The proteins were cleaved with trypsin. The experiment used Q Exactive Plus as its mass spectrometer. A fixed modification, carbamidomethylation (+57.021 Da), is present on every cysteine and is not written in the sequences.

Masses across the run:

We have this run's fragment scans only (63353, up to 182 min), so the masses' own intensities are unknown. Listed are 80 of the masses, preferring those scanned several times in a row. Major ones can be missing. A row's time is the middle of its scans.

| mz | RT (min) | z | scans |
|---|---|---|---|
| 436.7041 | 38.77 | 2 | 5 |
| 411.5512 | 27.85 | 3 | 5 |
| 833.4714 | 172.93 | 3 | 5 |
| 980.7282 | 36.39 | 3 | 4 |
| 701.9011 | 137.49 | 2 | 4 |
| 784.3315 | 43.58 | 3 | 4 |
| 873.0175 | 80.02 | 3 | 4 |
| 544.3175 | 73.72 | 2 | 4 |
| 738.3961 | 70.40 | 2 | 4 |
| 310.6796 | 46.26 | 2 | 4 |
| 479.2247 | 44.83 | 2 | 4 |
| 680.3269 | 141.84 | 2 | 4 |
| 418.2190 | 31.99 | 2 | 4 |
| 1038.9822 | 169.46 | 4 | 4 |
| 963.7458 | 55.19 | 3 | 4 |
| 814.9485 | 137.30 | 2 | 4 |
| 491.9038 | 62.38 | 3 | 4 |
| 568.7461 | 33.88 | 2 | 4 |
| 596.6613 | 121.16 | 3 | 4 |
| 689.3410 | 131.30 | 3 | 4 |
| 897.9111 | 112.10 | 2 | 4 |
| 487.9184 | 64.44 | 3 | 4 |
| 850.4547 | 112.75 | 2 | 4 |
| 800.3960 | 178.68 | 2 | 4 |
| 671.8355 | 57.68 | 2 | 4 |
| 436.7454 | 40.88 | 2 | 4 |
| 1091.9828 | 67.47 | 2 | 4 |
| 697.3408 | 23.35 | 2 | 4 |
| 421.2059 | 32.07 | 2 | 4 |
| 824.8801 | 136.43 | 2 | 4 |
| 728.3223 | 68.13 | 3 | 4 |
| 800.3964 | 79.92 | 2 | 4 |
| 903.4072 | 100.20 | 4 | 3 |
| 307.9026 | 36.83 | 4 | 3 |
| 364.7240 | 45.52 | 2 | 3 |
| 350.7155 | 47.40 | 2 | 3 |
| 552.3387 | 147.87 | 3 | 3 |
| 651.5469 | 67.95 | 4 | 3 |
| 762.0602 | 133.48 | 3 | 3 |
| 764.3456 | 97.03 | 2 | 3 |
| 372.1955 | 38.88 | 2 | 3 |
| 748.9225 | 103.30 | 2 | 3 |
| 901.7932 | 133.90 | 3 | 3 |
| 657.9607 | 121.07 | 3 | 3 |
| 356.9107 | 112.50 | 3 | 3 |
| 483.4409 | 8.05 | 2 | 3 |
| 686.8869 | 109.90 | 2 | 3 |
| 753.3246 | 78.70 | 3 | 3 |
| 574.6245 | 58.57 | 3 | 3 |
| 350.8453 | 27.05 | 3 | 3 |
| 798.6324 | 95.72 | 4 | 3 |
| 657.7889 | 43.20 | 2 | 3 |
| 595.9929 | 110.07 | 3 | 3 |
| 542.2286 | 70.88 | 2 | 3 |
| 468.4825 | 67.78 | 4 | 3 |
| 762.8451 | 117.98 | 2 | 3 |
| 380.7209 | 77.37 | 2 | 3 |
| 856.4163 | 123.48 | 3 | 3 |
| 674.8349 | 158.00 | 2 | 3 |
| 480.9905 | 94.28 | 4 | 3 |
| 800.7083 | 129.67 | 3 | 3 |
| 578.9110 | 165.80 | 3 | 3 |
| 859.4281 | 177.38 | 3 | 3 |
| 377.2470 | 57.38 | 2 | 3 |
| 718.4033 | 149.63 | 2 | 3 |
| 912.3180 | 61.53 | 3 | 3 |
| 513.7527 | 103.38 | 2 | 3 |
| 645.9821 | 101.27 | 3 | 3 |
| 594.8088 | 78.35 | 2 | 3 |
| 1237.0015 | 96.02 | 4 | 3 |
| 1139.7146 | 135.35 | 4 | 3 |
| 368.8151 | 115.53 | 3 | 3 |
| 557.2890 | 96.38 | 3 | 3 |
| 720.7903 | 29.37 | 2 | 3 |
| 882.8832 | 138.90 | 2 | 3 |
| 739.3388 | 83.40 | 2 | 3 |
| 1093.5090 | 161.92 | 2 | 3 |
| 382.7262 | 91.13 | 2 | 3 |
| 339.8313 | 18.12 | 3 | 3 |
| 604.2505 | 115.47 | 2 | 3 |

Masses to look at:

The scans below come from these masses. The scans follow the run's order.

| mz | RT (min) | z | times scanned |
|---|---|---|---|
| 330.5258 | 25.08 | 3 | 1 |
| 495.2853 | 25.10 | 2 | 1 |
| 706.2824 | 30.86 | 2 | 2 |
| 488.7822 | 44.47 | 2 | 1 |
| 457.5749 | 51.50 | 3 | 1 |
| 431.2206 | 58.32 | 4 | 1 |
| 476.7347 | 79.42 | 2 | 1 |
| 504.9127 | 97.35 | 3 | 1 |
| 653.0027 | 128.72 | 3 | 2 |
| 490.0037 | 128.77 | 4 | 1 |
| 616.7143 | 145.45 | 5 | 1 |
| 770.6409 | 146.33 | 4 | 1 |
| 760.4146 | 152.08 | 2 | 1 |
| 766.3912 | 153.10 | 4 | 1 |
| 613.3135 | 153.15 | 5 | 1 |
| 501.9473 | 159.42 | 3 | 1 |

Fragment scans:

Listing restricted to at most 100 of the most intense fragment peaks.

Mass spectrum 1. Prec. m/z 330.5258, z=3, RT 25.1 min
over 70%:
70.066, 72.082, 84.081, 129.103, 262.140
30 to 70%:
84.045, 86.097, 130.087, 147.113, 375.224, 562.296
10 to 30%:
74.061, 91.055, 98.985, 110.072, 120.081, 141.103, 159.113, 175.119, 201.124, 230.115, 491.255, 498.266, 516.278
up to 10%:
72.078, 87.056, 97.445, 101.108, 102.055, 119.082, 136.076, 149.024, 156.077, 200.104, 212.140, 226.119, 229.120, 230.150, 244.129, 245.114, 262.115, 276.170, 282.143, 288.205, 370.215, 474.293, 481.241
Peptide: TKAQSVIDK
How sure: high
Close rivals: none
Assigned peaks:
y1	147.113
y1^2	74.061
y2	262.140
y3	375.224
y4	474.293
b2	230.150
b5	516.278
y1-H2O	129.103
y1-NH3	130.087
y2-H2O	244.129
y2-NH3	245.114
b2-H2O	212.140
b5-H2O	498.266
int. AQ	200.104
int. ID-CO	201.124
int. ID	229.120
V immonium	72.082
Q-NH3 immonium	84.045
K-NH3 immonium	84.081
L/I immonium	86.097
K immonium	101.108

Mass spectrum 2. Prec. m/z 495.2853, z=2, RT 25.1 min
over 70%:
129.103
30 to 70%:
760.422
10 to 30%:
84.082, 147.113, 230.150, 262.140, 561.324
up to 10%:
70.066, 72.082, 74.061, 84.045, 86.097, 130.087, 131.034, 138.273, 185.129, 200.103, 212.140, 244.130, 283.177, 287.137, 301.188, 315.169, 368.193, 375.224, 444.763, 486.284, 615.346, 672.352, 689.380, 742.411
The same neutral mass as scan 1, at another charge and at about the same time. The peaks in common include that scan's b2, y1, y2 and y3.
Peptide: TKAQSVIDK
How sure: high
Close rivals: none
Assigned peaks:
y1	147.113
y2	262.140
y3	375.224
y5	561.324
y6	689.380
y7	760.422
y8^2	444.763
b2	230.150
b3	301.188
b6	615.346
y1-H2O	129.103
y1-NH3	130.087
y2-H2O	244.130
y6-NH3	672.352
y7-H2O	742.411
b2-H2O	212.140
b3-H2O	283.177
a1	74.061
precursor-H2O^2	486.284
int. AQ	200.103
int. AQS	287.137
int. QSV	315.169
V immonium	72.082
Q-NH3 immonium	84.045
K-NH3 immonium	84.082
L/I immonium	86.097

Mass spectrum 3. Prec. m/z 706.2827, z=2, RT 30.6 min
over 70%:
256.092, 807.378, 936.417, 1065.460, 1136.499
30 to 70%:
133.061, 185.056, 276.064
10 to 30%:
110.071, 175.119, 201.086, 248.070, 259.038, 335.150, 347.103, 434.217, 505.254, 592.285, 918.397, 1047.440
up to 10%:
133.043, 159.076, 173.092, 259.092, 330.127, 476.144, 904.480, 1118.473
Peptide: DCAEETNSAVCR
How sure: high
Close rivals: none
Assigned peaks:
y1	175.119
y2	335.150
y3	434.217
y4	505.254
y5	592.285
y7	807.378
y8	936.417
y9	1065.460
y10	1136.499
b2	276.064
b3	347.103
b4	476.144
y9-H2O	1047.440
a2	248.070
int. SA	159.076
int. AE-CO	173.092
int. AE	201.086
int. EE	259.092
int. AEE	330.127
C(cam) immonium	133.043

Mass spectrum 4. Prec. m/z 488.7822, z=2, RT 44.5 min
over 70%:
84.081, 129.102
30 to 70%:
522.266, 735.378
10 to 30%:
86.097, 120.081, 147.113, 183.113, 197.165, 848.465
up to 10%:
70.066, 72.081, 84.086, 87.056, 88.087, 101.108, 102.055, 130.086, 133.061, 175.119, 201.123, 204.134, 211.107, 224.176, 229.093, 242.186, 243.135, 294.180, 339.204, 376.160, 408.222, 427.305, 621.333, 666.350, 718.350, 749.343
Peptide: KLNVGGNFK
How sure: high
Close rivals: none
Assigned peaks:
y1	147.113
y2	294.180
y3	408.222
y5	522.266
y6	621.333
y7	735.378
y8	848.465
b2	242.186
y1-H2O	129.102
y1-NH3	130.086
y7-NH3	718.350
b2-H2O	224.176
b3-NH3	339.204
b7-NH3	666.350
a1	101.108
int. GGN	229.093
int. GGNF	376.160
V immonium	72.081
K-NH3 immonium	84.081
L/I immonium	86.097
N immonium	87.056
F immonium	120.081

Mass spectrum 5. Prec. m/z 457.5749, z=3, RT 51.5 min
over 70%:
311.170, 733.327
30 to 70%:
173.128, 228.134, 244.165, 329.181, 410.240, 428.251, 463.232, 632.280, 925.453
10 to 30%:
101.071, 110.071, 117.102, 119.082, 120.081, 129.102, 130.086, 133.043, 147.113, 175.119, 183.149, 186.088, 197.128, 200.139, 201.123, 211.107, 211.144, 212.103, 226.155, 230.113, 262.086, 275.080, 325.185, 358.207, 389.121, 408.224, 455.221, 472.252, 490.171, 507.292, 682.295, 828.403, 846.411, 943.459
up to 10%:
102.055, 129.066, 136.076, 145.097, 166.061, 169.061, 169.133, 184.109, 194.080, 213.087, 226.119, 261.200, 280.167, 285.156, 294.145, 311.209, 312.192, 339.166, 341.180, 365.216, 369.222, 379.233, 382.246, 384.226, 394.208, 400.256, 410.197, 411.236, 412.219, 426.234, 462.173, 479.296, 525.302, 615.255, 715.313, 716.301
Peptide: VQTVPLTCNNPK
How sure: high
Close rivals: none
Assigned peaks:
y1	147.113
y2	244.165
y3	358.207
y4	472.252
y5	632.280
y6	733.327
y7	846.411
y8	943.459
b2	228.134
b3	329.181
b4	428.251
b5	525.302
y1-H2O	129.102
y1-NH3	130.086
y2-H2O	226.155
y3-NH3	341.180
y4-NH3	455.221
y5-NH3	615.255
y6-H2O	715.313
y6-NH3	716.301
y7-H2O	828.403
y8-H2O	925.453
y8-H2O^2	463.232
b2-NH3	211.107
b3-H2O	311.170
b4-H2O	410.240
b5-H2O	507.292
a2	200.139
a4	400.256
int. VP-CO	169.133
int. TV-CO	173.128
int. PL-CO	183.149
int. NP-CO	184.109
int. VP	197.128
int. TV	201.123
int. PL	211.144
int. NP	212.103
int. QT	230.113
int. TC	262.086
int. CN	275.080
int. PLT	312.192
int. CNN	389.121
int. QTVP	426.234
int. TCNN	490.171
Q immonium	101.071
C(cam) immonium	133.043

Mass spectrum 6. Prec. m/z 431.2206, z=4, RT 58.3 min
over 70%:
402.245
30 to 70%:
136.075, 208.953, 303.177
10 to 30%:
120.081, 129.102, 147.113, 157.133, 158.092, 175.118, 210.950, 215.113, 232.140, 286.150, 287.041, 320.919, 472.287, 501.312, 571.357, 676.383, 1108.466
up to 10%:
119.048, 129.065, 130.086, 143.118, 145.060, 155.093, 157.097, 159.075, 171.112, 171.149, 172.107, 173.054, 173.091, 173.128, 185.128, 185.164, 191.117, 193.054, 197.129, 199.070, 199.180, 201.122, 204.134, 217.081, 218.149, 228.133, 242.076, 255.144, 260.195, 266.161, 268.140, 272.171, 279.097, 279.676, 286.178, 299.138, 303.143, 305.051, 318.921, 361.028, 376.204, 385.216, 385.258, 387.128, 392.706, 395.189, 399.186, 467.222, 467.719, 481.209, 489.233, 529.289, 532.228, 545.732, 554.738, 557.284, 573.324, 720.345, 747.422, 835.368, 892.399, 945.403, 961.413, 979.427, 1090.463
Peptide: HKQYYDGSEIVVAGR
How sure: high
Close rivals: none
Assigned peaks:
y1	175.118
y2	232.140
y3	303.177
y4	402.245
y5	501.312
b2	266.161
b4	557.284
b5	720.345
b6	835.368
b7	892.399
b8	979.427
b9	1108.466
b9^2	554.738
y1-NH3	158.092
y2-NH3	215.113
y3-NH3	286.150
y4-NH3	385.216
b8-H2O	961.413
b8-H2O^2	481.209
b9-H2O	1090.463
b9-H2O^2	545.732
a4	529.289
int. AG	129.065
int. VA-CO	143.118
int. GS	145.060
int. VA	171.112
int. DG	173.054
int. SE-H2O	199.070
int. SE	217.081
int. VAG	228.133
int. YD	279.097
Y immonium	136.075

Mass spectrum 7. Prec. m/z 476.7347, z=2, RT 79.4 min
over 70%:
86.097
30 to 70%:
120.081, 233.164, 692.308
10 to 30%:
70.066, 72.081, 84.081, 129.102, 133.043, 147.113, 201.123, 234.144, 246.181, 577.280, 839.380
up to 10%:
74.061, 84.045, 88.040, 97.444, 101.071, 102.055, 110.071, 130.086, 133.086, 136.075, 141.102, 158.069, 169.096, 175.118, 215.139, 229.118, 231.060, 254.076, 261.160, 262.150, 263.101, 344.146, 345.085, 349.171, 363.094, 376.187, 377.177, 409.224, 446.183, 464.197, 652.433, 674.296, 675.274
Peptide: LFDIDDSK
How sure: high
Close rivals: none
Assigned peaks:
y1	147.113
y2	234.144
y3	349.171
y4	464.197
y5	577.280
y6	692.308
y7	839.380
b2	261.160
b3	376.187
y1-H2O	129.102
y1-NH3	130.086
y4-H2O	446.183
y6-H2O	674.296
a2	233.164
int. DI-CO	201.123
int. DI	229.118
int. DD	231.060
int. FD	263.101
int. DID	344.146
K-NH3 immonium	84.081
L/I immonium	86.097
D immonium	88.040
F immonium	120.081

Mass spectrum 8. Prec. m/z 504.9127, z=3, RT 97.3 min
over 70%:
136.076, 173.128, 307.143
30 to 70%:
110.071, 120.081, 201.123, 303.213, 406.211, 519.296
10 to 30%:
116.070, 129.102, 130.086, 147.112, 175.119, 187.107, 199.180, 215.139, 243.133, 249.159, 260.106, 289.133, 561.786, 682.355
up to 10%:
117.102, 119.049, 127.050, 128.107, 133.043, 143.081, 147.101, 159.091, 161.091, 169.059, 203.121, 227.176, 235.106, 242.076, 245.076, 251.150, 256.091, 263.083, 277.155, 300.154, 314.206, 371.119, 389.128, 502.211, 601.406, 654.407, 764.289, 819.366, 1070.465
Peptide: SILEGSDEYLVCK
How sure: high
Close rivals: none
Assigned peaks:
y1	147.112
y2	307.143
y3	406.211
y4	519.296
y5	682.355
y9	1070.465
b2	201.123
b3	314.206
y1-H2O	129.102
y1-NH3	130.086
y2-H2O	289.133
a2	173.128
int. IL-CO	199.180
int. LE-CO	215.139
int. IL	227.176
int. LE	243.133
int. DE	245.076
int. YL-CO	249.159
int. VC	260.106
int. YL	277.155
int. LEG	300.154
int. EGSD	389.128
C(cam) immonium	133.043
Y immonium	136.076

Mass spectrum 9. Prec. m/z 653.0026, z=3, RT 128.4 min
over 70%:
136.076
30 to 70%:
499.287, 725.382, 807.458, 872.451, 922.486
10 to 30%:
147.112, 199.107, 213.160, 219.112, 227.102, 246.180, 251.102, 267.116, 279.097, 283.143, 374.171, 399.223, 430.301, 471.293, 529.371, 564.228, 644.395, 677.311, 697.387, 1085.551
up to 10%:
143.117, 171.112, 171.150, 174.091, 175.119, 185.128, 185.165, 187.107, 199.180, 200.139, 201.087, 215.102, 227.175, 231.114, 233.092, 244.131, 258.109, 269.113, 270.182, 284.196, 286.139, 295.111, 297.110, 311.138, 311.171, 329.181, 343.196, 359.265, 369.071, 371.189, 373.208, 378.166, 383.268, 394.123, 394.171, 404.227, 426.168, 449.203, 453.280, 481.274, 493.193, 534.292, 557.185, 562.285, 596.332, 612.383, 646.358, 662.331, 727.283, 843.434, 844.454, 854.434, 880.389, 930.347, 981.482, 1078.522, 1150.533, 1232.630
Peptide: KAEGIPEFYDYDVALVK
How sure: high
Close rivals: none
Assigned peaks:
y1	147.112
y2	246.180
y3	359.265
y4	430.301
y5	529.371
y6	644.395
y7	807.458
y8	922.486
y9	1085.551
b2	200.139
b3	329.181
b5	499.287
b7	725.382
b8	872.451
b10	1150.533
b3-H2O	311.171
b5-H2O	481.274
b8-H2O	854.434
a5	471.293
a7	697.387
a8	844.454
int. GI-CO	143.117
int. GI	171.112
int. AL	185.128
int. LV-CO	185.165
int. DV-CO	187.107
int. PE-CO	199.107
int. AE	201.087
int. LV	213.160
int. DV	215.102
int. PE	227.102
int. YD-CO	251.102
int. AEG	258.109
int. YD	279.097
int. FY-CO	283.143
int. VAL	284.196
int. DVA	286.139
int. FY	311.138
int. AEGI	371.189
int. PEF	374.171
int. YDV	378.166
int. DYD	394.123
int. DVAL	399.223
int. FYD	426.168
int. YDVA	449.203
int. DYDV	493.193
int. YDYD	557.185
Y immonium	136.076

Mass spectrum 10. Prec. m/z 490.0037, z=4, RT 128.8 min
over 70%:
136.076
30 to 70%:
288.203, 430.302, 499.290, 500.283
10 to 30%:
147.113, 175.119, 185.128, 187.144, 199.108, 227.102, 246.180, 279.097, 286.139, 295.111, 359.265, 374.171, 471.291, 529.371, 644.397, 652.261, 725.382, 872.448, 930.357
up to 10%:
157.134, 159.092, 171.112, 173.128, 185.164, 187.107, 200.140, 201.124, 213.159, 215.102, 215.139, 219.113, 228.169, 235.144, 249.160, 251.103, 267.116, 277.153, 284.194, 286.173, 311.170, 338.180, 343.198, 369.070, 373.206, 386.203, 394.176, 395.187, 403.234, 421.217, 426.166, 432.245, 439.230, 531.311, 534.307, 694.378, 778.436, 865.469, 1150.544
Same neutral mass as scan 9, at another charge and at about the same time. The peaks in common include that scan's b8, b10, y1, y2, y3, y4, y5 and y6.
Peptide: KAEGIPEFYDYDVALVK
How sure: high
Close rivals: none
Assigned peaks:
y1	147.113
y2	246.180
y3	359.265
y4	430.302
y5	529.371
y6	644.397
b2	200.140
b4	386.203
b5	499.290
b7	725.382
b8	872.448
b10	1150.544
y2-H2O	228.169
b3-H2O	311.170
a5	471.291
int. AL-CO	157.134
int. GI	171.112
int. AL	185.128
int. LV-CO	185.164
int. DV-CO	187.107
int. PE-CO	199.108
int. LV	213.159
int. DV	215.102
int. PE	227.102
int. YD-CO	251.103
int. YD	279.097
int. VAL	284.194
int. DVA	286.139
int. PEF	374.171
int. FYD	426.166
int. PEFYD	652.261
Y immonium	136.076

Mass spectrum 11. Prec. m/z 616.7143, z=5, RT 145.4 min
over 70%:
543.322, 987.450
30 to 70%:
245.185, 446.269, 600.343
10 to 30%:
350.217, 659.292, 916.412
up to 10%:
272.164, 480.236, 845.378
Peptide: VLHM[+15.9949]NTGSCLPHLLSHFYQNLGPGTIR via the M+1 peak
How sure: low
Close rivals: VLHMNTGSCLPH[+15.9949]LLSHFYQNLGPGTIR via the M+1 peak [very low]; VLHMNTGSCLPHLLSH[+15.9949]FYQNLGPGTIR via the M+1 peak [very low]
These differ only in where the modification sits.
Assigned peaks under the best match:
y4	446.269
y5	543.322
y5^2	272.164
y6	600.343
b3	350.217

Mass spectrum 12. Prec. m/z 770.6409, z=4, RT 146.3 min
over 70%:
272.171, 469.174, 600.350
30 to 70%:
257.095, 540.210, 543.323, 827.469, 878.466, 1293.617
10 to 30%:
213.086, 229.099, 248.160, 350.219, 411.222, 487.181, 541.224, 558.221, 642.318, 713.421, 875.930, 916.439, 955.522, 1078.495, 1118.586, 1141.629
Peptide: VLHM[+15.9949]NTGSCLPHLLSHFYQNLGPGTIR via the M+1 peak
How sure: medium
Close rivals: VLHMNTGSCLPH[+15.9949]LLSHFYQNLGPGTIR via the M+1 peak [very low]; VLHMNTGSCLPHLLSH[+15.9949]FYQNLGPGTIR via the M+1 peak [very low]
These differ only in where the modification sits.
Assigned peaks under the best match:
y5	543.323
y5^2	272.171
y6	600.350
y7	713.421
y8	827.469
y9	955.522
y10	1118.586
b3	350.219

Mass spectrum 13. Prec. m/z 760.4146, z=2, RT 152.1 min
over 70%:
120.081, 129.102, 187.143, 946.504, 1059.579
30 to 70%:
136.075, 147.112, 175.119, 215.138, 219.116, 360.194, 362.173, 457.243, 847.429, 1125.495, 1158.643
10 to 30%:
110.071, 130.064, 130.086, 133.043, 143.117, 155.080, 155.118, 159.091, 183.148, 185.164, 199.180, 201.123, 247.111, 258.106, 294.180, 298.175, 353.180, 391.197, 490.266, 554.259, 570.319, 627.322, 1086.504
Peptide: TLM[+15.9949]VLVNYIYFK
How sure: high
Close rivals: none
Assigned peaks:
y1	147.112
y2	294.180
y3	457.243
y4	570.319
y6	847.429
y7	946.504
y8	1059.579
y9	1158.643
b2	215.138
b3	362.173
y1-H2O	129.102
y1-NH3	130.086
b3-CH4SO	298.175
a2	187.143
int. M[+15.9949]V-CO	219.116
int. M[+15.9949]V	247.111
int. LM[+15.9949]V	360.194
int. NYI	391.197
int. LVNY	490.266
int. NYIY	554.259
F immonium	120.081
Y immonium	136.075

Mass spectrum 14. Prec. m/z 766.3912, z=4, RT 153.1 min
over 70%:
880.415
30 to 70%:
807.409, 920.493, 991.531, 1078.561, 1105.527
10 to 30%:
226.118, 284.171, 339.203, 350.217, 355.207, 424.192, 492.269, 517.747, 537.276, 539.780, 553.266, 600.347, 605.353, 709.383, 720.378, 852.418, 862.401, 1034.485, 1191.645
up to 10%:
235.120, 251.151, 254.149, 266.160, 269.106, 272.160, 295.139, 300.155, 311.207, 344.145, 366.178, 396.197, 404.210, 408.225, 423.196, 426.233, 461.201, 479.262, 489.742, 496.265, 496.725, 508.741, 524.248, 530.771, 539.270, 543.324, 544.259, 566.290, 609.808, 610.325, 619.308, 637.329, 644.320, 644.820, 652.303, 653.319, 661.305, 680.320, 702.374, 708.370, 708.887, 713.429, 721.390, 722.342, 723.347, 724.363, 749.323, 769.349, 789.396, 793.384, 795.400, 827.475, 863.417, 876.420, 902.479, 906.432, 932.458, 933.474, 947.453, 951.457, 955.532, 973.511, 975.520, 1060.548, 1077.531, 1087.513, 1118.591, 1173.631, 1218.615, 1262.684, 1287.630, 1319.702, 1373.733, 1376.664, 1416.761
Peptide: VLHMNTGSCLPHLLSHFYQNLGPGTIR
How sure: fairly high
Close rivals: none
Assigned peaks:
y5	543.324
y6	600.347
y7	713.429
y8	827.475
y9	955.532
y10	1118.591
y17^2	975.520
b3	350.217
b13-NH3^2	722.342

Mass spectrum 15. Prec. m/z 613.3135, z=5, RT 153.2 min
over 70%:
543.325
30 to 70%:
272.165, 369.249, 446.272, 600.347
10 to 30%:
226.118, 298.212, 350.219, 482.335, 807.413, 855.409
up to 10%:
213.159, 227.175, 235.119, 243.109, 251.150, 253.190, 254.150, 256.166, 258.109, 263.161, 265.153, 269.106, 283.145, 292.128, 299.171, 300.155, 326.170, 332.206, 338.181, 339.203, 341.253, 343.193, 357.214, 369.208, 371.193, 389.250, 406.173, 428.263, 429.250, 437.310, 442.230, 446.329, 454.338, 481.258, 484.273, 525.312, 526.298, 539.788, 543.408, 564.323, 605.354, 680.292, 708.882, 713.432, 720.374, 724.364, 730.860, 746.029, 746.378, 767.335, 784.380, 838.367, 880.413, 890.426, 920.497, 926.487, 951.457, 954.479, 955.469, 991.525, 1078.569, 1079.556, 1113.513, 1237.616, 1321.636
Same neutral mass as scan 14, in a different charge state and at about the same time. The peaks in common include scan 14's b3, y5, y6 and y7.
Peptide: VLHMNTGSCLPHLLSHFYQNLGPGTIR
How sure: fairly high
Close rivals: none
Assigned peaks:
y3	389.250
y4	446.272
y5	543.325
y5^2	272.165
y6	600.347
y7	713.432
y7^2	357.214
b2	213.159
b3	350.219
b4	481.258
b10	1113.513
b13^2	730.860
b19^3	746.029
y4-H2O	428.263
y4-NH3	429.250
y5-H2O	525.312
y5-NH3	526.298
y5-H2O^2	263.161
b3-H2O	332.206
int. LL	227.175
int. PH	235.119
int. QN	243.109
int. LH	251.150
int. HM	269.106
int. YQ	292.128
int. LSH	338.181
int. YQN	406.173

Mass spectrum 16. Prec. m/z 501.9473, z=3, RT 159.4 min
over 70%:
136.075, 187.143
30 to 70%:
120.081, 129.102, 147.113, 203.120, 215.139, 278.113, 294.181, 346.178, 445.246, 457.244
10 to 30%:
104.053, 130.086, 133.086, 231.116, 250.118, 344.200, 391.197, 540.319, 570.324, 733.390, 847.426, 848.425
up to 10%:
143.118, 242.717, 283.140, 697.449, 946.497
Relative to scan 13, this peptide measures about 15.99 Da lighter. Recurring here: scan 13's b2, y1, y2, y3, y4, y6 and y7. Shifted by that mass: scan 13's b3 to 346.178.
Peptide: TLMVLVNYIYFK
How sure: high
Close rivals: none
Assigned peaks:
y1	147.113
y2	294.181
y3	457.244
y4	570.324
y5	733.390
y6	847.426
y7	946.497
b2	215.139
b3	346.178
b4	445.246
y1-H2O	129.102
y1-NH3	130.086
b5-H2O	540.319
a2	187.143
int. MV-CO	203.120
int. MV	231.116
int. NY-CO	250.118
int. NY	278.113
int. LMV	344.200
int. NYI	391.197
M immonium	104.053
F immonium	120.081
Y immonium	136.075
y6+i	848.425

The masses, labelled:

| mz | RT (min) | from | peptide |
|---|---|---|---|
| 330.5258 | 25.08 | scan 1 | TKAQSVIDK |
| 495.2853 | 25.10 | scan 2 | TKAQSVIDK |
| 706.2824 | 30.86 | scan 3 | DCAEETNSAVCR |
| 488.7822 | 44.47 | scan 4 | KLNVGGNFK |
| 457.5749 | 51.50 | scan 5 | VQTVPLTCNNPK |
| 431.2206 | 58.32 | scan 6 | HKQYYDGSEIVVAGR |
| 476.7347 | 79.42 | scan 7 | LFDIDDSK |
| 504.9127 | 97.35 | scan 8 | SILEGSDEYLVCK |
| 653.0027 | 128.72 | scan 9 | KAEGIPEFYDYDVALVK |
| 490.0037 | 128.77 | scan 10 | KAEGIPEFYDYDVALVK |
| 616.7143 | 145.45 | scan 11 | VLHM[+15.9949]NTGSCLPHLLSHFYQNLGPGTIR via the M+1 peak (only a guess) |
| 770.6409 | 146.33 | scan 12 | VLHM[+15.9949]NTGSCLPHLLSHFYQNLGPGTIR via the M+1 peak (site uncertain) |
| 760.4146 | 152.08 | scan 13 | TLM[+15.9949]VLVNYIYFK |
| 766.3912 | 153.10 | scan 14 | VLHMNTGSCLPHLLSHFYQNLGPGTIR |
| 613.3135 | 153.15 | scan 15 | VLHMNTGSCLPHLLSHFYQNLGPGTIR |
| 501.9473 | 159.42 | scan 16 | TLMVLVNYIYFK |